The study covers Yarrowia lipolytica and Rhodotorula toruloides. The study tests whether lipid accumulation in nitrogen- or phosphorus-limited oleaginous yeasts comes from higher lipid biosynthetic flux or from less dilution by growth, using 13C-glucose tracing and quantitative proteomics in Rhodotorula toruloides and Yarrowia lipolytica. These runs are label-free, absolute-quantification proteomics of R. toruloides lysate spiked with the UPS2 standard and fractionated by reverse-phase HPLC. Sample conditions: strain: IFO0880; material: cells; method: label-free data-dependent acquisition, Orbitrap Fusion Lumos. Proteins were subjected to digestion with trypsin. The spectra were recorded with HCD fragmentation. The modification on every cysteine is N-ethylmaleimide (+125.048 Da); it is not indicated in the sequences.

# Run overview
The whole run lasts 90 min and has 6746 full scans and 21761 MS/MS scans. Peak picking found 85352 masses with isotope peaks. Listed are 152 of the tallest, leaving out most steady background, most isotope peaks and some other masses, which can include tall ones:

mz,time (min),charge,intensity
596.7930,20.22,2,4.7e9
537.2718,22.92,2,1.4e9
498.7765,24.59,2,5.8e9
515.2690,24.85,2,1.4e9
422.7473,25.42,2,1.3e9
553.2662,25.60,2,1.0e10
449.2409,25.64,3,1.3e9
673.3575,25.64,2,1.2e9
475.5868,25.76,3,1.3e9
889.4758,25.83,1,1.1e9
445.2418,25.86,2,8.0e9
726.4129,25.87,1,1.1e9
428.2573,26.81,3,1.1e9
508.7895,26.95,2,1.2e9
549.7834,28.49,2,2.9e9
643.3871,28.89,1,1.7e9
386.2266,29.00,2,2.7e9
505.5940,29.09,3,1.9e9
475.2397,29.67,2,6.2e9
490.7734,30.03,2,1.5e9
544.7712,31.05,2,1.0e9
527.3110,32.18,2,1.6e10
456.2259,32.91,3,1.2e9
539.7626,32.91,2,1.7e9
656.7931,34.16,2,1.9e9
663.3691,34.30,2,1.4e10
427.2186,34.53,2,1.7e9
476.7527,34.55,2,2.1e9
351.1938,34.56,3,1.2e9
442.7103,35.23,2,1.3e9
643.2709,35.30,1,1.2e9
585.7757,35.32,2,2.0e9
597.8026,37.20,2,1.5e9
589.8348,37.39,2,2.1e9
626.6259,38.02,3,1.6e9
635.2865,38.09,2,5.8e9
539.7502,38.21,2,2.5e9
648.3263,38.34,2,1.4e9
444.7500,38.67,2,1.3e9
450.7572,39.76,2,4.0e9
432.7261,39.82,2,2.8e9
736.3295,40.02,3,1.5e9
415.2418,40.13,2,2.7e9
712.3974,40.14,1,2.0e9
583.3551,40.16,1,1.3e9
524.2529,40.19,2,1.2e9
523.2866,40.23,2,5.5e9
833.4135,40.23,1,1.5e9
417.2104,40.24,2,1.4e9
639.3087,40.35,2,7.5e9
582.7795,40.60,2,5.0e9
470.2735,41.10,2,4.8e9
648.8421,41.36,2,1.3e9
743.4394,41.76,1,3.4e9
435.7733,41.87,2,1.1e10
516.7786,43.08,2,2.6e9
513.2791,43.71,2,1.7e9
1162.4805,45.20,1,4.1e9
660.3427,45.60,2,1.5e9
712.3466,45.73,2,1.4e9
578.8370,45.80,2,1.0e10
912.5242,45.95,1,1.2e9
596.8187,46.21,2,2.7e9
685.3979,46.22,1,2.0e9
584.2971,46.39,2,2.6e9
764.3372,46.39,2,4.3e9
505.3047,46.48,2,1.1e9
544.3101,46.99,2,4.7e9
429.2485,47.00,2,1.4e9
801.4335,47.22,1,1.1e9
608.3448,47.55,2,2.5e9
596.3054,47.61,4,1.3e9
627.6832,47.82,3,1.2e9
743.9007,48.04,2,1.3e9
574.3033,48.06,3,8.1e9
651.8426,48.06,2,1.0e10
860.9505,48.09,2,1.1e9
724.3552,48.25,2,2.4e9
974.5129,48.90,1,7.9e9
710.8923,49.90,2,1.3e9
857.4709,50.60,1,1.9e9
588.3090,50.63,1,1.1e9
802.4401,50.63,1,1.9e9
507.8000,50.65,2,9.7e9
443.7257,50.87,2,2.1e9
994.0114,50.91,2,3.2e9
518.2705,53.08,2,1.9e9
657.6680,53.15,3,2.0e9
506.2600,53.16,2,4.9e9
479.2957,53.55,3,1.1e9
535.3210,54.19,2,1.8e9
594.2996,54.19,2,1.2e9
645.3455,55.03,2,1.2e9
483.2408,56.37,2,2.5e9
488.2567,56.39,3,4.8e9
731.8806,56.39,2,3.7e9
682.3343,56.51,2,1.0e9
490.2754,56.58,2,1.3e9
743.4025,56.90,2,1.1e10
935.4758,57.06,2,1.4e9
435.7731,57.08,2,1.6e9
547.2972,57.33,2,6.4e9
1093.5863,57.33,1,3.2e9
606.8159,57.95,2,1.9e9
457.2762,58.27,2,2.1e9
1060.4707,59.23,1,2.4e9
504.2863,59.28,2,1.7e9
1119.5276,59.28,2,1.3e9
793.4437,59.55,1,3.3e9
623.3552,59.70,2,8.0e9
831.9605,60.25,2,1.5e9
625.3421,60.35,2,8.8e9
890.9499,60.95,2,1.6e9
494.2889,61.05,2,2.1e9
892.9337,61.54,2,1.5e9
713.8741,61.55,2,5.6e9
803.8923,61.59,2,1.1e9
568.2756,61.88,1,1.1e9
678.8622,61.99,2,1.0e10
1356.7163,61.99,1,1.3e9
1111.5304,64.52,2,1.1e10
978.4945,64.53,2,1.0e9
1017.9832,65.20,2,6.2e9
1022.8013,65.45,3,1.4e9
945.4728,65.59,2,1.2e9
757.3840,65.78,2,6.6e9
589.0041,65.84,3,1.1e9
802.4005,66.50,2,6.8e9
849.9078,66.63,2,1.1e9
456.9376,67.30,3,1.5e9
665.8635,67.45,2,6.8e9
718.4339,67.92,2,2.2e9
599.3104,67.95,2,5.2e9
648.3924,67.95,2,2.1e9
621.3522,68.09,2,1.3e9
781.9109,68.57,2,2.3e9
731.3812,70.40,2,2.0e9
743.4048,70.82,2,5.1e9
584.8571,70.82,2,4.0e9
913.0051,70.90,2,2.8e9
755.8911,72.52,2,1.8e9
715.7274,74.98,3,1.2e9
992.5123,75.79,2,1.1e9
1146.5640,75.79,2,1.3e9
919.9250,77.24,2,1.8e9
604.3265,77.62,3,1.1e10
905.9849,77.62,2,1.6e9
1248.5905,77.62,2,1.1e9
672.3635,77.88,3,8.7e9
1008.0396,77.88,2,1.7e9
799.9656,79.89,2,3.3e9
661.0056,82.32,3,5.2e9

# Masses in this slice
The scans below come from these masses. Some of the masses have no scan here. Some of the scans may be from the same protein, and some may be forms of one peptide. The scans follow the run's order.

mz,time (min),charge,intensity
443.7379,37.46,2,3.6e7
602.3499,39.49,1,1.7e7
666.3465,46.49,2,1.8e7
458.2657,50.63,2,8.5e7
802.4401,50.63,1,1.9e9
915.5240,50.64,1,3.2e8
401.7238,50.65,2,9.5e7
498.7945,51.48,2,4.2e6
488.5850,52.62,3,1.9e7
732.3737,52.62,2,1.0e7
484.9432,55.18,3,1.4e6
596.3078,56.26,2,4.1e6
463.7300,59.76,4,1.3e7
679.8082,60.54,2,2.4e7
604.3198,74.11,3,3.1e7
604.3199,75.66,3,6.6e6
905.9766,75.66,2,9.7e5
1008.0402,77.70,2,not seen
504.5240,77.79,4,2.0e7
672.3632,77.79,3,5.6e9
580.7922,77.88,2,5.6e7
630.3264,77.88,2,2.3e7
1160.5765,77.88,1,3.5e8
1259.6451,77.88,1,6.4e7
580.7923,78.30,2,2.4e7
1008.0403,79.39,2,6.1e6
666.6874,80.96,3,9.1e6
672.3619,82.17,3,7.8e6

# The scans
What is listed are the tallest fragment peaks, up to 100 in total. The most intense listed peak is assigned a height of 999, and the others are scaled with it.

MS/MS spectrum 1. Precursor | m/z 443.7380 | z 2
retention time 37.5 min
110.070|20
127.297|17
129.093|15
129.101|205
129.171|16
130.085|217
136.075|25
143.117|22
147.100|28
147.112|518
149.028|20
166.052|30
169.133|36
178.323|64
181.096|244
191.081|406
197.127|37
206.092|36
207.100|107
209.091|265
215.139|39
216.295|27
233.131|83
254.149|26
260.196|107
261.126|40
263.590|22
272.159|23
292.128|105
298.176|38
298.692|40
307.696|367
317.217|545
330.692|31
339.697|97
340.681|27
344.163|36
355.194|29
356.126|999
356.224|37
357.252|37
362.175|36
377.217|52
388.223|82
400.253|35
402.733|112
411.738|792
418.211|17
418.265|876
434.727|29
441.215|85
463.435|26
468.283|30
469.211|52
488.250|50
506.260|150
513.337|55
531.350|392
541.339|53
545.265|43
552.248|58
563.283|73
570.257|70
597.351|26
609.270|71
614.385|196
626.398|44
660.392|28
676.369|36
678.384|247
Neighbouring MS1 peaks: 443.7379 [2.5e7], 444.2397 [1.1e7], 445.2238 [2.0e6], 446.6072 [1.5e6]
Identified fragments: 147.112 (y1), 260.196 (y2), 317.217 (y3), 418.265 (y4), 531.350 (y5), 678.384 (y6), 339.697 (y6²⁺), 388.223 (y7²⁺), 209.091 (b2), 356.126 (b3), 469.211 (b4), 570.257 (b5), 129.101 (y1-H2O), 130.085 (y1-NH3), 400.253 (y4-H2O), 513.337 (y5-H2O), 614.385 (y6-CH4SO), 307.696 (y6-CH4SO²⁺), 330.692 (y6-H2O²⁺), 356.224 (y7-CH4SO²⁺), 191.081 (b2-H2O), 292.128 (b3-CH4SO), 506.260 (b5-CH4SO), 552.248 (b5-H2O), 563.283 (b6-CH4SO), 609.270 (b6-H2O), 676.369 (b7-CH4SO), 181.096 (a2), 441.215 (a4), 411.738 (precursor-CH4SO²⁺), 434.727 (precursor-H2O²⁺), 197.127 (int(LT-H2O)), 215.139 (int(LT)), 233.131 (int(M(ox)L-CO)), 254.149 (int(LTG-H2O)), 261.126 (int(M(ox)L)), 272.159 (int(LTG)), 344.163 (int(M(ox)LT-H2O)), 362.175 (int(M(ox)LT))
Ranking:
  (pyro)-EPM(ox)LTGLK | 90%
Protein: ATP synthase subunit alpha (AAT19DRAFT_16359, A0A2T0A358)

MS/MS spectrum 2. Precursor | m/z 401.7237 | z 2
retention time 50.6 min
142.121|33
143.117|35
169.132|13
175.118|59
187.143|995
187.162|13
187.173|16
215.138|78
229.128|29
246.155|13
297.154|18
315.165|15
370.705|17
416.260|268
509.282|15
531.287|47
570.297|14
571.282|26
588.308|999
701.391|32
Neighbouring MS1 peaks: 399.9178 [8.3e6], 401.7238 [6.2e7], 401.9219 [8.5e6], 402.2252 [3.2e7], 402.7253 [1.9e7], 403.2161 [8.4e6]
Identified fragments: 175.118 (y1), 246.155 (y2), 416.260 (y4), 531.287 (y5), 588.308 (y6), 701.391 (y7), 215.138 (b2), 229.128 (y2-NH3), 570.297 (y6-H2O), 571.282 (y6-NH3), 187.143 (a2)
Ranking:
  TIGDGIAR | 99%
Protein: ATP synthase subunit alpha (AAT19DRAFT_16359, A0A2T0A358)

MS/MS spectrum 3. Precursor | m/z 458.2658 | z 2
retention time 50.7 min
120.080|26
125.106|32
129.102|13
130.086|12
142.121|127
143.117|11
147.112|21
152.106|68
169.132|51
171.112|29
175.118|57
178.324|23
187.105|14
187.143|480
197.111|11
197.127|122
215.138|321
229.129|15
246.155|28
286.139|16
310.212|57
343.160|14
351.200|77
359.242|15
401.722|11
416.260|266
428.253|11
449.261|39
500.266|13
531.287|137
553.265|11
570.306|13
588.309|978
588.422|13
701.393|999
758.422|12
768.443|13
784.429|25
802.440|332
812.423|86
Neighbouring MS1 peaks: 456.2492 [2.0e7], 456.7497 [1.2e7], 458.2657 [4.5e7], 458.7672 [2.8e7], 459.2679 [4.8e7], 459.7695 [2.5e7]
Compared with scan 2, the neutral mass is about 113.08 Da heavier. The two peak together, so the shorter may have broken off the longer in the ion source. Shared peaks include that scan's y1, y2, y4, y5, y6 and y7.
Identified fragments: 175.118 (y1), 246.155 (y2), 359.242 (y3), 416.260 (y4), 531.287 (y5), 588.309 (y6), 701.393 (y7), 351.200 (y7²⁺), 802.440 (y8), 401.722 (y8²⁺), 215.138 (b2), 500.266 (b5), 229.129 (y2-NH3), 784.429 (y8-H2O), 197.127 (b2-H2O), 310.212 (b3-H2O), 187.143 (a2), 449.261 (precursor-H2O²⁺), 143.117 (int(IG-CO)), 171.112 (int(IG)), 286.139 (int(IGD)), 343.160 (int(IGDG))
Ranking:
  LTIGDGIAR | 99%
Protein: ATP synthase subunit alpha (AAT19DRAFT_16359, A0A2T0A358)

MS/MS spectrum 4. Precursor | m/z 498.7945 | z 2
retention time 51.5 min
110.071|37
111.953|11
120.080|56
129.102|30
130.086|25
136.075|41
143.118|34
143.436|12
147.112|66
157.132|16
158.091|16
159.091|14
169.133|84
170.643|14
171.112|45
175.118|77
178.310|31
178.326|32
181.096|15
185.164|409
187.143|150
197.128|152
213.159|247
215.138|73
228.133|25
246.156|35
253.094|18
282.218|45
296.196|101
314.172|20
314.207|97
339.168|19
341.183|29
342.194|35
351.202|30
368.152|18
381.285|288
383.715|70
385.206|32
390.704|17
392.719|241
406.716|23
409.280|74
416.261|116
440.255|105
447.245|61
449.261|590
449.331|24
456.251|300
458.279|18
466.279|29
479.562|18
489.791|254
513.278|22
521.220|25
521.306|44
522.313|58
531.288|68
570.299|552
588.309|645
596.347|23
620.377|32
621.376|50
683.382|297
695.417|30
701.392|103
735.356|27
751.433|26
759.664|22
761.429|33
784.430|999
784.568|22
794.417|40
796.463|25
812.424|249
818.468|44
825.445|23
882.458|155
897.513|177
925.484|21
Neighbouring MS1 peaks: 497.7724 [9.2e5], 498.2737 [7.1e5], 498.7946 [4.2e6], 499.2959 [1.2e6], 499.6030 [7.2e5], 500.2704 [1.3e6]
Compared with scan 3, this peptide measures about 81.06 Da heavier. Shared peaks include that scan's y1, y2 and y4.
Identified fragments: 175.118 (y1), 246.156 (y2), 416.261 (y4), 513.278 (y5), 570.299 (y6), 683.382 (y7), 342.194 (y7²⁺), 784.430 (y8), 392.719 (y8²⁺), 897.513 (y9), 449.261 (y9²⁺), 213.159 (b2), 314.207 (b3), 751.433 (b8), 158.091 (y1-NH3), 383.715 (y8-H2O²⁺), 440.255 (y9-H2O²⁺), 296.196 (b3-H2O), 409.280 (b4-H2O), 185.164 (a2), 489.791 (precursor-H2O²⁺), 143.118 (int(IG-CO)), 171.112 (int(IG)), 187.143 (int(LT-CO)), 197.128 (int(LT-H2O)), 215.138 (int(LT)), 339.168 (int(D(-h2o)GIA))
Ranking:
  VLTIGD(-h2o)GIAR | 60%
Protein: ATP synthase subunit alpha (AAT19DRAFT_16359, A0A2T0A358), if the peptide is right

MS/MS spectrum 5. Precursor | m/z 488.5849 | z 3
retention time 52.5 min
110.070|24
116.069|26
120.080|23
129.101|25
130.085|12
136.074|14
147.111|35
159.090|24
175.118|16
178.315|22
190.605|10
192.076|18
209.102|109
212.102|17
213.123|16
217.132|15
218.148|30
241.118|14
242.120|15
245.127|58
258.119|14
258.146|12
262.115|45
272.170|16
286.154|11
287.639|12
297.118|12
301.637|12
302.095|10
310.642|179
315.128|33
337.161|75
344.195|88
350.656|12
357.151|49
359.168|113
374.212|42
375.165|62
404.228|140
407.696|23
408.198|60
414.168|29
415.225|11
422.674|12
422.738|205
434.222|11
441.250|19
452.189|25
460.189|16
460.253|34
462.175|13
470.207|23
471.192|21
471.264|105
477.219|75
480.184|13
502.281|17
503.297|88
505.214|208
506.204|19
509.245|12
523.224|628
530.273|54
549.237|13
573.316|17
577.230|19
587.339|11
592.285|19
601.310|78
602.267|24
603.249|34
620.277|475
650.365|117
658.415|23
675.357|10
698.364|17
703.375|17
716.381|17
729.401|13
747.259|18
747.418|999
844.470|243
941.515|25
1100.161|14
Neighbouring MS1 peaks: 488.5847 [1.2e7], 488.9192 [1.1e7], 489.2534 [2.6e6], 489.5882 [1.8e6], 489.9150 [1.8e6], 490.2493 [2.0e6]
Identified fragments: 147.111 (y1), 218.148 (y2), 404.228 (y3), 503.297 (y4), 650.365 (y5), 747.418 (y6), 374.212 (y6²⁺), 844.470 (y7), 422.738 (y7²⁺), 941.515 (y8), 471.264 (y8²⁺), 209.102 (b2), 337.161 (b3), 408.198 (b4), 523.224 (b5), 262.115 (b5²⁺), 620.277 (b6), 310.642 (b6²⁺), 359.168 (b7²⁺), 407.696 (b8²⁺), 129.101 (y1-H2O), 130.085 (y1-NH3), 505.214 (b5-H2O), 602.267 (b6-H2O), 603.249 (b6-NH3), 301.637 (b6-H2O²⁺), 350.656 (b7-NH3²⁺), 592.285 (a6), 217.132 (int(PF-CO)), 245.127 (int(PF)), 286.154 (int(VW)), 315.128 (int(QAD)), 344.195 (int(PFV)), 441.250 (int(PPFV)), 452.189 (int(HQAD)), 530.273 (int(PFVW)), 601.310 (int(PFVWA)), 698.364 (int(PPFVWA)), 110.070 (imm(H)), 120.080 (imm(F)), 159.090 (imm(W))
Ranking:
  AHQADPPPFVWAK | 99%
Protein: BY PROTMAP: gi|472582096|gb|EMS19798.1| ubiquitin-conjugating enzyme E2 J2 [Rhodosporidium toruloides NP11] gi|647394312|emb|CDR35540.1| RHTO0S01e01618g1_1 [Rhodosporidium toruloides] (FGENESH: predicted gene_10.280, A0A0K3CLJ8)

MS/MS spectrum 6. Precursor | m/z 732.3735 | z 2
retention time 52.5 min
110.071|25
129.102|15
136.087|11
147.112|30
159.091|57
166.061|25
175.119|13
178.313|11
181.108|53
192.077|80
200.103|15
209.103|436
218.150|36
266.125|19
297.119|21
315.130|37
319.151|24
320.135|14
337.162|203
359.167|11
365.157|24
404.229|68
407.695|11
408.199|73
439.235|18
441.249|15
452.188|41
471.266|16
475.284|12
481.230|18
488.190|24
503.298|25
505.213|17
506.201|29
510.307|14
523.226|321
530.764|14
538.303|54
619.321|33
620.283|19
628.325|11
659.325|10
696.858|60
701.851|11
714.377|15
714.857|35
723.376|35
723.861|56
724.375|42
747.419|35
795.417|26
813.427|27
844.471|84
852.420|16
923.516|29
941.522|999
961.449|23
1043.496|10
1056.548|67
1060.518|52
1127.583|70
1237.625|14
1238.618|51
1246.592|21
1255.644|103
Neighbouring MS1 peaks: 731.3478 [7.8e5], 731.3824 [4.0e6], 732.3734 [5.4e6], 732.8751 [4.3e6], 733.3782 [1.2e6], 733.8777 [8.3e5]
The same neutral mass as scan 5, in a different charge state and at about the same time. Shared peaks include scan 5's y1, y2, y3, y4, y6, y7, y8 and y8²⁺.
Identified fragments: 147.112 (y1), 218.150 (y2), 404.229 (y3), 503.298 (y4), 747.419 (y6), 844.471 (y7), 941.522 (y8), 471.266 (y8²⁺), 1056.548 (y9), 1127.583 (y10), 1255.644 (y11), 628.325 (y11²⁺), 696.858 (y12²⁺), 209.103 (b2), 337.162 (b3), 408.199 (b4), 523.226 (b5), 620.283 (b6), 359.167 (b7²⁺), 407.695 (b8²⁺), 961.449 (b9), 481.230 (b9²⁺), 1060.518 (b10), 530.764 (b10²⁺), 1246.592 (b11), 659.325 (b12²⁺), 129.102 (y1-H2O), 1237.625 (y11-H2O), 1238.618 (y11-NH3), 619.321 (y11-H2O²⁺), 319.151 (b3-H2O), 320.135 (b3-NH3), 505.213 (b5-H2O), 506.201 (b5-NH3), 1043.496 (b10-NH3), 181.108 (a2), 723.376 (precursor-H2O²⁺), 723.861 (precursor-NH3²⁺), 200.103 (int(QA)), 266.125 (int(HQ)), 315.130 (int(QAD)), 439.235 (int(PPPF)), 441.249 (int(PPFV)), 452.188 (int(HQAD)), 538.303 (int(PPPFV)), 110.071 (imm(H)), 159.091 (imm(W))
Ranking:
  AHQADPPPFVWAK | 99%
Protein: BY PROTMAP: gi|472582096|gb|EMS19798.1| ubiquitin-conjugating enzyme E2 J2 [Rhodosporidium toruloides NP11] gi|647394312|emb|CDR35540.1| RHTO0S01e01618g1_1 [Rhodosporidium toruloides] (FGENESH: predicted gene_10.280, A0A0K3CLJ8)

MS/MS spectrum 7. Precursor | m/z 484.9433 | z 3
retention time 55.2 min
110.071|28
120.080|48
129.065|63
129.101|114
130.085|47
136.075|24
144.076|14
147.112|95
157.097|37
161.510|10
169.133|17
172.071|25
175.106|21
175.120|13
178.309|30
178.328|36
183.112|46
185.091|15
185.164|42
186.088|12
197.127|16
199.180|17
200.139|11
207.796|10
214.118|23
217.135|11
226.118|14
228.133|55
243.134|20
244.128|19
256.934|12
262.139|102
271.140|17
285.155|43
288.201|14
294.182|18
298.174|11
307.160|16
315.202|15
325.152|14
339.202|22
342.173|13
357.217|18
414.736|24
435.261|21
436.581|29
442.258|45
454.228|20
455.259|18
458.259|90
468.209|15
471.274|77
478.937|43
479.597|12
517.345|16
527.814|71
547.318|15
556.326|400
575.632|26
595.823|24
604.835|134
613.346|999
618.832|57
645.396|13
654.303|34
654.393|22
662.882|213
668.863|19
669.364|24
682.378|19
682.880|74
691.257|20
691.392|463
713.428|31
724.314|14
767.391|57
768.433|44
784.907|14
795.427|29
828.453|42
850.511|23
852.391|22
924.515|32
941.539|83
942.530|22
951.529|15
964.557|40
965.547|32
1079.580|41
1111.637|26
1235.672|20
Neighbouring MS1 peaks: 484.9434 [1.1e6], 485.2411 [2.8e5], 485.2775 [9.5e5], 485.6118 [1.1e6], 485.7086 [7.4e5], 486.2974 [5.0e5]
Identified fragments: 147.112 (y1), 262.139 (y2), 458.259 (y4), 713.428 (y6), 357.217 (y6²⁺), 828.453 (y7), 414.736 (y7²⁺), 941.539 (y8), 471.274 (y8²⁺), 527.814 (y9²⁺), 1111.637 (y10), 556.326 (y10²⁺), 613.346 (y11²⁺), 662.882 (y12²⁺), 442.258 (y12³⁺), 691.392 (y13²⁺), 129.065 (b2), 228.133 (b3), 342.173 (b4), 129.101 (y1-H2O), 130.085 (y1-NH3), 244.128 (y2-H2O), 924.515 (y8-NH3), 547.318 (y10-H2O²⁺), 604.835 (y11-NH3²⁺), 682.378 (y13-H2O²⁺), 682.880 (y13-NH3²⁺), 325.152 (b4-NH3), 200.139 (a3), 478.937 (precursor-H2O³⁺), 144.076 (int(NG-CO)), 157.097 (int(GV)), 169.133 (int(VP-CO)), 172.071 (int(NG)), 197.127 (int(VP)), 214.118 (int(VN)), 271.140 (int(GVN)), 285.155 (int(NGL))
Ranking:
  AGVNGLLDRVPVDK | 99%
Protein: ATP synthase subunit alpha (AAT19DRAFT_16359, A0A2T0A358)

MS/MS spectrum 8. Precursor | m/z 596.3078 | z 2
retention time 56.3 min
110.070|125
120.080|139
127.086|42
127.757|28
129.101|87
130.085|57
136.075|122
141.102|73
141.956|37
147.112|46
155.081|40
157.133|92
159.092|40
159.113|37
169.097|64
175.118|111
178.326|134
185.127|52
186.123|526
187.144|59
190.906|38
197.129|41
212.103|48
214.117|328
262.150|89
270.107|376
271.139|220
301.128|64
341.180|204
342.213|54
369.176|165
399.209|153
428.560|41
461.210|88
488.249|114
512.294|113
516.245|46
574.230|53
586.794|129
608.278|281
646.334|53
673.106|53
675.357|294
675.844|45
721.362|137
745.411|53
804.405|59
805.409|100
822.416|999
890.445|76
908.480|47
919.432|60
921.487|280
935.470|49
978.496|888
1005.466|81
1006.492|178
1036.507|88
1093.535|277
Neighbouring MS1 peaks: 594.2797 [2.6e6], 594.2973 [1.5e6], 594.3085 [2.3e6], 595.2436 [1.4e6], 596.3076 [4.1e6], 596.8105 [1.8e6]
Identified fragments: 175.118 (y1), 461.210 (y4), 608.278 (y5), 721.362 (y6), 822.416 (y7), 921.487 (y8), 978.496 (y9), 214.117 (b2), 271.139 (b3), 804.405 (y7-H2O), 186.123 (a2), 120.080 (imm(F))
Ranking:
  NVGVTIFGNDR | 99%
Protein: ATP synthase subunit alpha (AAT19DRAFT_16359, A0A2T0A358)

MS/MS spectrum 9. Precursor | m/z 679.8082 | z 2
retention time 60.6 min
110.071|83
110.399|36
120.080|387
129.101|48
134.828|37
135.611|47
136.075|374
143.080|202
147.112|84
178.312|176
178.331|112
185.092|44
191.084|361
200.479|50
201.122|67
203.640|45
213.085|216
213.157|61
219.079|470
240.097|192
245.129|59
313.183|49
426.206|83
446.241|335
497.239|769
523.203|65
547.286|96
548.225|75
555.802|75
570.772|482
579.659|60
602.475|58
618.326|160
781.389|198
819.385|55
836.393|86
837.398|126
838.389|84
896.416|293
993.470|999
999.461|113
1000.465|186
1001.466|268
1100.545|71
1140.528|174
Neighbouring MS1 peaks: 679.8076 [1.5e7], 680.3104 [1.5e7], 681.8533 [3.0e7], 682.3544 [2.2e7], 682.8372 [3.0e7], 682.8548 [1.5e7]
Identified fragments: 147.112 (y1), 446.241 (y4), 547.286 (y5), 618.326 (y6), 781.389 (y7), 896.416 (y8), 993.470 (y9), 497.239 (y9²⁺), 1140.528 (y10), 570.772 (y10²⁺), 219.079 (b2), 129.101 (y1-H2O), 191.084 (a2), 185.092 (int(PD-CO)), 213.085 (int(PD)), 245.129 (int(FP)), 120.080 (imm(F)), 136.075 (imm(Y))
Ranking:
  SMFPDYATPAMK | 99%
Protein: BY PROTMAP: gi|472582096|gb|EMS19798.1| ubiquitin-conjugating enzyme E2 J2 [Rhodosporidium toruloides NP11] gi|647394312|emb|CDR35540.1| RHTO0S01e01618g1_1 [Rhodosporidium toruloides] (FGENESH: predicted gene_10.280, A0A0K3CLJ8)

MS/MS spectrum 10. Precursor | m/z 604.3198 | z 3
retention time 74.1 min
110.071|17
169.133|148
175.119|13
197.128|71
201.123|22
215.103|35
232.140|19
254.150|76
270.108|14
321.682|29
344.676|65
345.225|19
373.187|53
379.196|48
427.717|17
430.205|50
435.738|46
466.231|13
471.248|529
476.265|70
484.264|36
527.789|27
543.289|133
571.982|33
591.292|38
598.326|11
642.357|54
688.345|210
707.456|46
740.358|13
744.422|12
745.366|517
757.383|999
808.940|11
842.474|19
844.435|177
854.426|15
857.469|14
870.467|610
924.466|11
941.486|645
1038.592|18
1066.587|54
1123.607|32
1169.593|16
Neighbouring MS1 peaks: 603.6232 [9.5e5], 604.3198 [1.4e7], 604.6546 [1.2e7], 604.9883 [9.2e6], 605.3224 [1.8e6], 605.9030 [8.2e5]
Identified fragments: 175.119 (y1), 232.140 (y2), 345.225 (y3), 476.265 (y4), 591.292 (y5), 688.345 (y6), 344.676 (y6²⁺), 745.366 (y7), 373.187 (y7²⁺), 844.435 (y8), 941.486 (y9), 471.248 (y9²⁺), 527.789 (y10²⁺), 1169.593 (y11), 430.205 (b4), 543.289 (b5), 642.357 (b6), 321.682 (b6²⁺), 757.383 (b7), 379.196 (b7²⁺), 870.467 (b8), 435.738 (b8²⁺), 484.264 (b9²⁺), 1066.587 (b10), 1123.607 (b11), 924.466 (y9-NH3), 740.358 (b7-NH3), 842.474 (a8), 1038.592 (a10), 169.133 (int(PV-CO)), 197.128 (int(PV)), 215.103 (int(VD)), 254.150 (int(PVG)), 270.108 (int(GPD)), 466.231 (int(PVGPD))
Ranking:
  RTGN(deam)IVDIPVGPDMLGR | 95%
Protein: ATP synthase subunit alpha (AAT19DRAFT_16359, A0A2T0A358)

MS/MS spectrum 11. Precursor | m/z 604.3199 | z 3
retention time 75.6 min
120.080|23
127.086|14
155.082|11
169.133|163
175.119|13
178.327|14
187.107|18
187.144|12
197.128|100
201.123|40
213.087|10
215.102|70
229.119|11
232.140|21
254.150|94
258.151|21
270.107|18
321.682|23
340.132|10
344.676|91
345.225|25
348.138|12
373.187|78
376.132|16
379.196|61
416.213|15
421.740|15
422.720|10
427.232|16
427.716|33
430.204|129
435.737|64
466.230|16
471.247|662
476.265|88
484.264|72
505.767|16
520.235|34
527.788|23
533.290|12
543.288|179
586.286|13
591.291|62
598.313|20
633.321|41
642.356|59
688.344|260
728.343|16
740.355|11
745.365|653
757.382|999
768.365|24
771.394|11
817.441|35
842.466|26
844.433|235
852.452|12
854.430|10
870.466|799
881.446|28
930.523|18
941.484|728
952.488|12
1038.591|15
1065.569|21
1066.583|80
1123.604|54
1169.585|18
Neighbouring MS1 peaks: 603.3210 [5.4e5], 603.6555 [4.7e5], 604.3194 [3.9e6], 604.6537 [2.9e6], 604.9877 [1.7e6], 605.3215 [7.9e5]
The same precursor as scan 10. Recurring here: scan 10's y6, y6²⁺, y7, y7²⁺, y8, y9, y9²⁺ and y10²⁺.
Identified fragments: 175.119 (y1), 232.140 (y2), 345.225 (y3), 476.265 (y4), 591.291 (y5), 688.344 (y6), 344.676 (y6²⁺), 745.365 (y7), 373.187 (y7²⁺), 844.433 (y8), 422.720 (y8²⁺), 941.484 (y9), 471.247 (y9²⁺), 527.788 (y10²⁺), 430.204 (b4), 543.288 (b5), 642.356 (b6), 321.682 (b6²⁺), 757.382 (b7), 379.196 (b7²⁺), 870.466 (b8), 435.737 (b8²⁺), 484.264 (b9²⁺), 1066.583 (b10), 1123.604 (b11), 728.343 (y7-NH3), 740.355 (b7-NH3), 852.452 (b8-H2O), 842.466 (a8), 1038.591 (a10), 598.313 (precursor-H2O³⁺), 127.086 (int(GP-CO)), 155.082 (int(GP)), 169.133 (int(PV-CO)), 187.107 (int(VD-CO)), 197.128 (int(PV)), 201.123 (int(N(deam)I-CO)), 213.087 (int(PD)), 215.102 (int(VD)), 229.119 (int(N(deam)I)), 254.150 (int(PVG)), 270.107 (int(GPD)), 466.230 (int(PVGPD))
Ranking:
  RTGN(deam)IVDIPVGPDMLGR | 98%
Protein: ATP synthase subunit alpha (AAT19DRAFT_16359, A0A2T0A358)

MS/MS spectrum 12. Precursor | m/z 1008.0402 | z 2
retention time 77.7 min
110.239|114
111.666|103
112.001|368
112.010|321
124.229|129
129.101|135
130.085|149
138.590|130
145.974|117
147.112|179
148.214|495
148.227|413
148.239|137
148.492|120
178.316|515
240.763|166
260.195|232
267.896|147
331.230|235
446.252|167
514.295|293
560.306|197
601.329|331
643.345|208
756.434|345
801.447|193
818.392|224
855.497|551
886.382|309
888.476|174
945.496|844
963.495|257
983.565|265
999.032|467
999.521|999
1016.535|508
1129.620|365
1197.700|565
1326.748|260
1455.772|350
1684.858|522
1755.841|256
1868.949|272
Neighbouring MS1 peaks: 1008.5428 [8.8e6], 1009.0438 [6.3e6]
Identified fragments: 147.112 (y1), 260.195 (y2), 331.230 (y3), 560.306 (y5), 818.392 (y7), 643.345 (b6), 756.434 (b7), 855.497 (b8), 983.565 (b9), 1197.700 (b11), 1326.748 (b12), 1455.772 (b13), 1684.858 (b15), 1868.949 (b17), 129.101 (y1-H2O), 130.085 (y1-NH3), 999.032 (precursor-H2O²⁺), 999.521 (precursor-NH3²⁺)
Ranking:
  RSTVAQLVQTLEENDALK | 99%
Protein: ATP synthase subunit alpha (AAT19DRAFT_16359, A0A2T0A358)
Likely also present: ADEWAAELLAGSTVSPAQAK (2+), giving 514.295 (y5), 601.329 (y6), 801.447 (y8), 888.476 (y9), 945.496 (y10), 1016.535 (y11), 1129.620 (y12)

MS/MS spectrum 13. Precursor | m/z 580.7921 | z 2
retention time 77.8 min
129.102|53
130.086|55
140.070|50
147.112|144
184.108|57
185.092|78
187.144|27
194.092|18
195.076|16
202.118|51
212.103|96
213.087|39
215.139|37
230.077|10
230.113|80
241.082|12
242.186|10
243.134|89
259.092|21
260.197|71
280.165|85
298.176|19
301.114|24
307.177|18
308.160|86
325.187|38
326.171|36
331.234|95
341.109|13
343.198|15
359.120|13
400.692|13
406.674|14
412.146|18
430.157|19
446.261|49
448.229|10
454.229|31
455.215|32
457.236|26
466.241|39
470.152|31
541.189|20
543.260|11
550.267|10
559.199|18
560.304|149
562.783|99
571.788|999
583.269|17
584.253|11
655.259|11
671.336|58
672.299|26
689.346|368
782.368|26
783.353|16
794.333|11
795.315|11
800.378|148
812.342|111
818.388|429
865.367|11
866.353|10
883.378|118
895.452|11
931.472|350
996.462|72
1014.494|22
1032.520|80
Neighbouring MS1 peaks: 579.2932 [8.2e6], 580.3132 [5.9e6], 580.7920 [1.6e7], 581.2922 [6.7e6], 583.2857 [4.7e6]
Against scan 12, the neutral mass is about 854.50 Da lighter. The peaks in common include that scan's y1, y2, y3, y5 and y7. Moved by the same mass: scan 12's b11 to 343.198 (b3 here).
Identified fragments: 147.112 (y1), 260.197 (y2), 331.234 (y3), 446.261 (y4), 560.304 (y5), 689.346 (y6), 818.388 (y7), 931.472 (y8), 466.241 (y8²⁺), 1032.520 (y9), 230.113 (b2), 343.198 (b3), 129.102 (y1-H2O), 130.086 (y1-NH3), 242.186 (y2-H2O), 671.336 (y6-H2O), 800.378 (y7-H2O), 400.692 (y7-H2O²⁺), 457.236 (y8-H2O²⁺), 212.103 (b2-H2O), 213.087 (b2-NH3), 325.187 (b3-H2O), 326.171 (b3-NH3), 454.229 (b4-H2O), 455.215 (b4-NH3), 583.269 (b5-H2O), 584.253 (b5-NH3), 812.342 (b7-H2O), 883.378 (b8-H2O), 996.462 (b9-H2O), 202.118 (a2), 571.788 (precursor-H2O²⁺), 187.144 (int(TL-CO)), 215.139 (int(TL)), 230.077 (int(ND)), 241.082 (int(EE-H2O)), 243.134 (int(LE)), 259.092 (int(EE)), 301.114 (int(NDA)), 341.109 (int(END-H2O)), 359.120 (int(END)), 430.157 (int(ENDA))
Ranking:
  QTLEENDALK | 99%
Protein: ATP synthase subunit alpha (AAT19DRAFT_16359, A0A2T0A358)

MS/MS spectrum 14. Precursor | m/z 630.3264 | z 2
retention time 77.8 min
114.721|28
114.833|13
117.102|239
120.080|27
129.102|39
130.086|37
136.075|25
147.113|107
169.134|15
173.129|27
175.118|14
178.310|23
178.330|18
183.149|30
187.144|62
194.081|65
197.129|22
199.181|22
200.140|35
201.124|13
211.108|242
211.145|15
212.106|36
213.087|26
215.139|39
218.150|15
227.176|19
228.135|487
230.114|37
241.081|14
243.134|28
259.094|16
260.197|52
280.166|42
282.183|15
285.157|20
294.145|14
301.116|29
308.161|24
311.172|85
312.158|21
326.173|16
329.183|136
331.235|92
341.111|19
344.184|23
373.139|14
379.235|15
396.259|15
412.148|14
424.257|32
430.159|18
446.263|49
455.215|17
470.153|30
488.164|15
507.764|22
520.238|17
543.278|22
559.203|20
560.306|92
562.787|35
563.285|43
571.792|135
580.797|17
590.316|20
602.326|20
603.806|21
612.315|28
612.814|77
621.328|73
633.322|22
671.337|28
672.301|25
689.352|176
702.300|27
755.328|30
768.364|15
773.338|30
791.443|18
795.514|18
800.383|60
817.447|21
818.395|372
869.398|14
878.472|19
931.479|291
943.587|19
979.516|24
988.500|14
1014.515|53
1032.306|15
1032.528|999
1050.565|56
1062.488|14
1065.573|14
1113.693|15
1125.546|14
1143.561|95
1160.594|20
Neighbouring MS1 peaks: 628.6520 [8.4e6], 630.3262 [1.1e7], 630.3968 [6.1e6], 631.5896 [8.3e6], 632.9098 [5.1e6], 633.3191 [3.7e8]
Relative to scan 13, the neutral mass is about 99.07 Da heavier. The two peak together, so the shorter may have broken off the longer in the ion source. The peaks in common include scan 13's y2, y3, y4, y5, y6, y7, y8 and y9. Shifted by that mass: scan 13's b2 to 329.183 (b3 here).
Identified fragments: 147.113 (y1), 260.197 (y2), 331.235 (y3), 446.263 (y4), 560.306 (y5), 689.352 (y6), 818.395 (y7), 931.479 (y8), 1032.528 (y9), 1160.594 (y10), 580.797 (y10²⁺), 228.135 (b2), 329.183 (b3), 129.102 (y1-H2O), 130.086 (y1-NH3), 543.278 (y5-NH3), 671.337 (y6-H2O), 800.383 (y7-H2O), 1014.515 (y9-H2O), 507.764 (y9-H2O²⁺), 1143.561 (y10-NH3), 571.792 (y10-H2O²⁺), 211.108 (b2-NH3), 311.172 (b3-H2O), 312.158 (b3-NH3), 424.257 (b4-H2O), 200.140 (a2), 621.328 (precursor-H2O²⁺), 187.144 (int(TL-CO)), 197.129 (int(TL-H2O)), 212.106 (int(QT-H2O)), 215.139 (int(TL)), 230.114 (int(QT)), 241.081 (int(EE-H2O)), 243.134 (int(LE)), 259.094 (int(EE)), 301.116 (int(NDA)), 326.173 (int(TLE-H2O)), 344.184 (int(TLE)), 373.139 (int(EEN)), 430.159 (int(ENDA)), 488.164 (int(EEND))
Ranking:
  VQTLEENDALK | 99%
Protein: ATP synthase subunit alpha (AAT19DRAFT_16359, A0A2T0A358)

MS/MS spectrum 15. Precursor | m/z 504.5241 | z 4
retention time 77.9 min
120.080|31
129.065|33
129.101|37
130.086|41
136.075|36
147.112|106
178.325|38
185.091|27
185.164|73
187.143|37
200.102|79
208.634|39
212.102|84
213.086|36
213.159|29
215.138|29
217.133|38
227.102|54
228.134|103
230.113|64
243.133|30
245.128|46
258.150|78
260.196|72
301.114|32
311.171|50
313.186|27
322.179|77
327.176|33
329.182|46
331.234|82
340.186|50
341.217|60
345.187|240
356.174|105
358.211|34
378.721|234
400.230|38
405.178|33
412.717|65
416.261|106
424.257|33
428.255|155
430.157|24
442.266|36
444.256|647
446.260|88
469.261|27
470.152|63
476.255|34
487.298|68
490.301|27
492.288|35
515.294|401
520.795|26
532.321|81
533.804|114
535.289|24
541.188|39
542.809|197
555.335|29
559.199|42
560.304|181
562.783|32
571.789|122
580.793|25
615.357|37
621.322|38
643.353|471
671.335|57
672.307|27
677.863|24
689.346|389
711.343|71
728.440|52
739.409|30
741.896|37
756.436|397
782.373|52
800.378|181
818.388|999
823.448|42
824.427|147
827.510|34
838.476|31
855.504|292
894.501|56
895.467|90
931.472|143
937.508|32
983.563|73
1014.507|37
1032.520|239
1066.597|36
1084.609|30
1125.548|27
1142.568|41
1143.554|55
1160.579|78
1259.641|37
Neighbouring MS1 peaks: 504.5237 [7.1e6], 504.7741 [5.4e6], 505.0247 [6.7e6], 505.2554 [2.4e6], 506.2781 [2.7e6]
The same neutral mass as scan 12, at another charge and at about the same time. The peaks in common include that scan's b7, b8, b9, y1, y2, y3, y5 and y7.
Identified fragments: 147.112 (y1), 260.196 (y2), 331.234 (y3), 446.260 (y4), 560.304 (y5), 689.346 (y6), 818.388 (y7), 931.472 (y8), 1032.520 (y9), 1160.579 (y10), 580.793 (y10²⁺), 1259.641 (y11), 345.187 (b3), 444.256 (b4), 515.294 (b5), 258.150 (b5²⁺), 643.353 (b6), 322.179 (b6²⁺), 756.436 (b7), 378.721 (b7²⁺), 855.504 (b8), 428.255 (b8²⁺), 983.563 (b9), 492.288 (b9²⁺), 1084.609 (b10), 542.809 (b10²⁺), 129.101 (y1-H2O), 130.086 (y1-NH3), 671.335 (y6-H2O), 800.378 (y7-H2O), 1014.507 (y9-H2O), 1142.568 (y10-H2O), 1143.554 (y10-NH3), 571.789 (y10-H2O²⁺), 621.322 (y11-H2O²⁺), 677.863 (y12-H2O²⁺), 741.896 (y13-H2O²⁺), 327.176 (b3-H2O), 739.409 (b7-NH3), 838.476 (b8-NH3), 1066.597 (b10-H2O), 533.804 (b10-H2O²⁺), 416.261 (a4), 487.298 (a5), 615.357 (a6), 728.440 (a7), 827.510 (a8), 185.164 (int(LV-CO)), 187.143 (int(TL-CO)), 200.102 (int(AQ)), 212.102 (int(QT-H2O)), 213.159 (int(LV)), 215.138 (int(TL)), 228.134 (int(VQ)), 230.113 (int(QT)), 243.133 (int(LE)), 301.114 (int(NDA)), 311.171 (int(VQT-H2O)), 313.186 (int(AQL)), 329.182 (int(VQT)), 341.217 (int(QLV)), 430.157 (int(ENDA)), 442.266 (int(LVQT))
Ranking:
  RSTVAQLVQTLEENDALK | 99%
Protein: ATP synthase subunit alpha (AAT19DRAFT_16359, A0A2T0A358)

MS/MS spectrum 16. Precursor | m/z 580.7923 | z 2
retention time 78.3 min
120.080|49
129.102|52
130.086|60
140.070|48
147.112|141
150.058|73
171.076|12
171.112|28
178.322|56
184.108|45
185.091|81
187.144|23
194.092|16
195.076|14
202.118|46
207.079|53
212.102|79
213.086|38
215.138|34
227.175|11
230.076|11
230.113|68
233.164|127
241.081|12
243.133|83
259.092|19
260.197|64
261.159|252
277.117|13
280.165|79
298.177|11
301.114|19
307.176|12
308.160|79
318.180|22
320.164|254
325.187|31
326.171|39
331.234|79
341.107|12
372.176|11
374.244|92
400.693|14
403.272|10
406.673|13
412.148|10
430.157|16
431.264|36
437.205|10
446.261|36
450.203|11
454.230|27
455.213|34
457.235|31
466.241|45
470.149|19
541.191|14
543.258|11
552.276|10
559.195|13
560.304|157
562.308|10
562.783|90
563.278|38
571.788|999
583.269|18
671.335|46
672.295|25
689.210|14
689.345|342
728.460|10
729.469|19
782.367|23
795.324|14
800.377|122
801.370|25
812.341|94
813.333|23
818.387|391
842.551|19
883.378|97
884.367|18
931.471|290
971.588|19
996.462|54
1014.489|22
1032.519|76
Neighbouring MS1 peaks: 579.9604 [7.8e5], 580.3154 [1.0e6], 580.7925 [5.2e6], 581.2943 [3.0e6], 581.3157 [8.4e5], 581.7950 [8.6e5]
The same precursor as scan 13 and at about the same time. The peaks in common include scan 13's y3, y4, y5, y6, y7, y8, y8²⁺ and y9.
Identified fragments: 147.112 (y1), 260.197 (y2), 331.234 (y3), 446.261 (y4), 560.304 (y5), 689.345 (y6), 818.387 (y7), 931.471 (y8), 466.241 (y8²⁺), 1032.519 (y9), 230.113 (b2), 129.102 (y1-H2O), 130.086 (y1-NH3), 671.335 (y6-H2O), 800.377 (y7-H2O), 400.693 (y7-H2O²⁺), 457.235 (y8-H2O²⁺), 212.102 (b2-H2O), 213.086 (b2-NH3), 325.187 (b3-H2O), 326.171 (b3-NH3), 454.230 (b4-H2O), 455.213 (b4-NH3), 583.269 (b5-H2O), 812.341 (b7-H2O), 813.333 (b7-NH3), 883.378 (b8-H2O), 884.367 (b8-NH3), 996.462 (b9-H2O), 202.118 (a2), 571.788 (precursor-H2O²⁺), 187.144 (int(TL-CO)), 215.138 (int(TL)), 230.076 (int(ND)), 241.081 (int(EE-H2O)), 243.133 (int(LE)), 259.092 (int(EE)), 301.114 (int(NDA)), 372.176 (int(LEE)), 430.157 (int(ENDA))
Ranking:
  QTLEENDALK | 99%
Protein: ATP synthase subunit alpha (AAT19DRAFT_16359, A0A2T0A358)

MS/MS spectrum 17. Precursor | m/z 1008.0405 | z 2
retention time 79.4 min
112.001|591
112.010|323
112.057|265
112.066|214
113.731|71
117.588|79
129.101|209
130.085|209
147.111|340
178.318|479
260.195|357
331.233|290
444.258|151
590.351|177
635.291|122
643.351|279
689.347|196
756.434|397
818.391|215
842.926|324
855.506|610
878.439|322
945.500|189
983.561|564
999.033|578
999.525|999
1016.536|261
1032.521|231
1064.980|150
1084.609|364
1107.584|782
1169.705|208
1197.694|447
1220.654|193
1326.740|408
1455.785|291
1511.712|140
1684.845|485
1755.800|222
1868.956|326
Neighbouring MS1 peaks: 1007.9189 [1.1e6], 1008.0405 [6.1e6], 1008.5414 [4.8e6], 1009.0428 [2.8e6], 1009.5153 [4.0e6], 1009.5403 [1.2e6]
The same precursor as scan 12, but 2 min later. The peaks in common include scan 12's b12, b13, b15, b17, y1, y2, y3 and y7.
Identified fragments: 147.111 (y1), 260.195 (y2), 331.233 (y3), 689.347 (y6), 818.391 (y7), 1032.521 (y9), 444.258 (b4), 643.351 (b6), 756.434 (b7), 855.506 (b8), 983.561 (b9), 1084.609 (b10), 1197.694 (b11), 1326.740 (b12), 1455.785 (b13), 1684.845 (b15), 842.926 (b15²⁺), 878.439 (b16²⁺), 1868.956 (b17), 129.101 (y1-H2O), 130.085 (y1-NH3), 590.351 (b11-H2O²⁺), 1169.705 (a11), 999.033 (precursor-H2O²⁺), 999.525 (precursor-NH3²⁺)
Ranking:
  RSTVAQLVQTLEENDALK | 99%
Protein: ATP synthase subunit alpha (AAT19DRAFT_16359, A0A2T0A358)

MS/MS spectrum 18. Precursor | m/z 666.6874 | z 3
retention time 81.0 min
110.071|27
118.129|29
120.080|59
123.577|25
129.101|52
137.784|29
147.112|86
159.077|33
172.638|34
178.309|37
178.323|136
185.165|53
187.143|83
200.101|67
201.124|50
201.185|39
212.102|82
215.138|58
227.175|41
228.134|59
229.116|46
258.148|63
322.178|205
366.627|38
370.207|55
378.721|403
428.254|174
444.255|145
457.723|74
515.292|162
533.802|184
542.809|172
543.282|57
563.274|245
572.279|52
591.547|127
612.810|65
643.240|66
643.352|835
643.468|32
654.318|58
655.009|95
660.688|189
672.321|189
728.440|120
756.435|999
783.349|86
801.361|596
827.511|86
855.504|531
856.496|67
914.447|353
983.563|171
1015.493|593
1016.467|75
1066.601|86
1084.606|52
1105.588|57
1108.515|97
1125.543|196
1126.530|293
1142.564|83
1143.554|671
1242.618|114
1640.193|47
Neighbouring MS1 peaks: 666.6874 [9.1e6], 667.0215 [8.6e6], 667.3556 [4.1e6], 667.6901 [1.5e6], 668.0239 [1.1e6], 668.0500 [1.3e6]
Relative to scan 12, the neutral mass is about 17.03 Da lighter. Shared peaks include that scan's b6, b7, b8, b9 and y1. Moved by the same mass: that scan's y5 to 543.282, y7 to 801.361.
Identified fragments: 147.112 (y1), 543.282 (y5), 672.321 (y6), 801.361 (y7), 914.447 (y8), 457.723 (y8²⁺), 1015.493 (y9), 1143.554 (y10), 572.279 (y10²⁺), 1242.618 (y11), 444.255 (b4), 515.292 (b5), 258.148 (b5²⁺), 643.352 (b6), 322.178 (b6²⁺), 756.435 (b7), 378.721 (b7²⁺), 855.504 (b8), 428.254 (b8²⁺), 983.563 (b9), 1084.606 (b10), 542.809 (b10²⁺), 129.101 (y1-H2O), 783.349 (y7-H2O), 1125.543 (y10-H2O), 1126.530 (y10-NH3), 563.274 (y10-H2O²⁺), 612.810 (y11-H2O²⁺), 370.207 (b7-NH3²⁺), 1066.601 (b10-H2O), 533.802 (b10-H2O²⁺), 728.440 (a7), 827.511 (a8), 660.688 (precursor-H2O³⁺), 187.143 (int(TL-CO)), 200.101 (int(AQ)), 201.124 (int(TV)), 215.138 (int(TL)), 228.134 (int(VQ))
Ranking:
  RSTVAQLVQTLEEN(-nh3)DALK | 70%
Protein: ATP synthase subunit alpha (AAT19DRAFT_16359, A0A2T0A358), if the peptide is right

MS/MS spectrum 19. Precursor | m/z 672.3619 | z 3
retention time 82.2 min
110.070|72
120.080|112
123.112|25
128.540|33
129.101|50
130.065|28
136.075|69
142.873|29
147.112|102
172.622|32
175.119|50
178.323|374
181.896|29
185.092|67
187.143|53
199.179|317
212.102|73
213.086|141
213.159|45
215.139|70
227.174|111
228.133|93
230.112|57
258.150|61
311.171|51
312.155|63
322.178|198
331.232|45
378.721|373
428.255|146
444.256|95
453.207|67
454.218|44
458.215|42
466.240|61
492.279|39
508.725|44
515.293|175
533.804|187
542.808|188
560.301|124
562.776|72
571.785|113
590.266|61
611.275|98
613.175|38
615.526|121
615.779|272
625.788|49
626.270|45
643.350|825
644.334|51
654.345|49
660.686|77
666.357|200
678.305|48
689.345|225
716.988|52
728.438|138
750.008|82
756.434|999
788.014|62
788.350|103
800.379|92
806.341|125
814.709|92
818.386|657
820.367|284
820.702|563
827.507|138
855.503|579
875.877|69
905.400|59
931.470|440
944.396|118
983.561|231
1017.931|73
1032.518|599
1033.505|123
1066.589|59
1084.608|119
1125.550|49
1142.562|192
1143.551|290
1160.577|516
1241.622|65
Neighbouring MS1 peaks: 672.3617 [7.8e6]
Same neutral mass as scan 12, at another charge, but 4 min later. Shared peaks include that scan's b6, b7, b8, b9, y1, y3, y5 and y7.
Identified fragments: 147.112 (y1), 331.232 (y3), 560.301 (y5), 689.345 (y6), 818.386 (y7), 931.470 (y8), 466.240 (y8²⁺), 1032.518 (y9), 1160.577 (y10), 444.256 (b4), 515.293 (b5), 258.150 (b5²⁺), 643.350 (b6), 322.178 (b6²⁺), 756.434 (b7), 378.721 (b7²⁺), 855.503 (b8), 428.255 (b8²⁺), 983.561 (b9), 492.279 (b9²⁺), 1084.608 (b10), 542.808 (b10²⁺), 129.101 (y1-H2O), 800.379 (y7-H2O), 1142.562 (y10-H2O), 1143.551 (y10-NH3), 571.785 (y10-H2O²⁺), 1066.589 (b10-H2O), 533.804 (b10-H2O²⁺), 728.438 (a7), 827.507 (a8), 666.357 (precursor-H2O³⁺), 187.143 (int(TL-CO)), 212.102 (int(QT-H2O)), 213.159 (int(LV)), 215.139 (int(TL)), 228.133 (int(VQ)), 230.112 (int(QT))
Ranking:
  RSTVAQLVQTLEENDALK | 99%
Protein: ATP synthase subunit alpha (AAT19DRAFT_16359, A0A2T0A358)

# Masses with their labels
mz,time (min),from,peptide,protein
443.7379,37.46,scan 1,(pyro)-EPM(ox)LTGLK,ATP synthase subunit alpha (A0A2T0A358)
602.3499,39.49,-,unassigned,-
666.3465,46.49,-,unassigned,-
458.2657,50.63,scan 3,LTIGDGIAR,ATP synthase subunit alpha (A0A2T0A358)
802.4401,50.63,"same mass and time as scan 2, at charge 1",TIGDGIAR,ATP synthase subunit alpha (A0A2T0A358)
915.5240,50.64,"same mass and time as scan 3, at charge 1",LTIGDGIAR,ATP synthase subunit alpha (A0A2T0A358)
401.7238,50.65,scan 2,TIGDGIAR,ATP synthase subunit alpha (A0A2T0A358)
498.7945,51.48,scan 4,VLTIGD(-h2o)GIAR (uncertain),"ATP synthase subunit alpha (A0A2T0A358), if the peptide is right"
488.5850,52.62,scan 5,AHQADPPPFVWAK,BY PROTMAP: gi|472582096|gb|EMS19798.1| ubiquitin-conjugating enzyme E2 J2 [Rhodosporidium toruloides NP11] gi|647394312|emb|CDR35540.1| RHTO0S01e01618g1_1 [Rhodosporidium toruloides] (A0A0K3CLJ8)
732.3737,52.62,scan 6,AHQADPPPFVWAK,BY PROTMAP: gi|472582096|gb|EMS19798.1| ubiquitin-conjugating enzyme E2 J2 [Rhodosporidium toruloides NP11] gi|647394312|emb|CDR35540.1| RHTO0S01e01618g1_1 [Rhodosporidium toruloides] (A0A0K3CLJ8)
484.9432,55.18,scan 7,AGVNGLLDRVPVDK,ATP synthase subunit alpha (A0A2T0A358)
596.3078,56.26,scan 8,NVGVTIFGNDR,ATP synthase subunit alpha (A0A2T0A358)
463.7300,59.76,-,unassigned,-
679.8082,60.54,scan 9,SMFPDYATPAMK,BY PROTMAP: gi|472582096|gb|EMS19798.1| ubiquitin-conjugating enzyme E2 J2 [Rhodosporidium toruloides NP11] gi|647394312|emb|CDR35540.1| RHTO0S01e01618g1_1 [Rhodosporidium toruloides] (A0A0K3CLJ8)
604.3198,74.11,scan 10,RTGN(deam)IVDIPVGPDMLGR,ATP synthase subunit alpha (A0A2T0A358)
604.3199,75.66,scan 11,RTGN(deam)IVDIPVGPDMLGR,ATP synthase subunit alpha (A0A2T0A358)
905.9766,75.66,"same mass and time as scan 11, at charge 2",RTGN(deam)IVDIPVGPDMLGR,ATP synthase subunit alpha (A0A2T0A358)
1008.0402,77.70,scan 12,RSTVAQLVQTLEENDALK,ATP synthase subunit alpha (A0A2T0A358)
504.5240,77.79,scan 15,RSTVAQLVQTLEENDALK,ATP synthase subunit alpha (A0A2T0A358)
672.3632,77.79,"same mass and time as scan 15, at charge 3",RSTVAQLVQTLEENDALK,ATP synthase subunit alpha (A0A2T0A358)
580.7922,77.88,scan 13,QTLEENDALK,ATP synthase subunit alpha (A0A2T0A358)
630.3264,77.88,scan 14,VQTLEENDALK,ATP synthase subunit alpha (A0A2T0A358)
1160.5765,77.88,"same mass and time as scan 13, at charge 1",QTLEENDALK,ATP synthase subunit alpha (A0A2T0A358)
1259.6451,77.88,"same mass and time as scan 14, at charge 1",VQTLEENDALK,ATP synthase subunit alpha (A0A2T0A358)
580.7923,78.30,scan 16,QTLEENDALK,ATP synthase subunit alpha (A0A2T0A358)
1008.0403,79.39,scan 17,RSTVAQLVQTLEENDALK,ATP synthase subunit alpha (A0A2T0A358)
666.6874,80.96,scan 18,RSTVAQLVQTLEEN(-nh3)DALK (uncertain),"ATP synthase subunit alpha (A0A2T0A358), if the peptide is right"
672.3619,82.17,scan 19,RSTVAQLVQTLEENDALK,ATP synthase subunit alpha (A0A2T0A358)

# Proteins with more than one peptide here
- Scans 1, 2, 3, 7, 8, 10, 11, 12, 13, 14, 15, 16, 17 and 19: 9 peptides of ATP synthase subunit alpha (AAT19DRAFT_16359, A0A2T0A358). These scans cover residues 58-66, 96-106, 116-132, 170-177, 236-253 and 473-486 of its 535 residues. Scans 4 and 18 may belong here too.
- Scans 5, 6 and 9: 2 peptides of BY PROTMAP: gi|472582096|gb|EMS19798.1| ubiquitin-conjugating enzyme E2 J2 [Rhodosporidium toruloides NP11] gi|647394312|emb|CDR35540.1| RHTO0S01e01618g1_1 [Rhodosporidium toruloides] (FGENESH: predicted gene_10.280, A0A0K3CLJ8). These scans cover residues 17-29 and 152-163 of its 188 residues.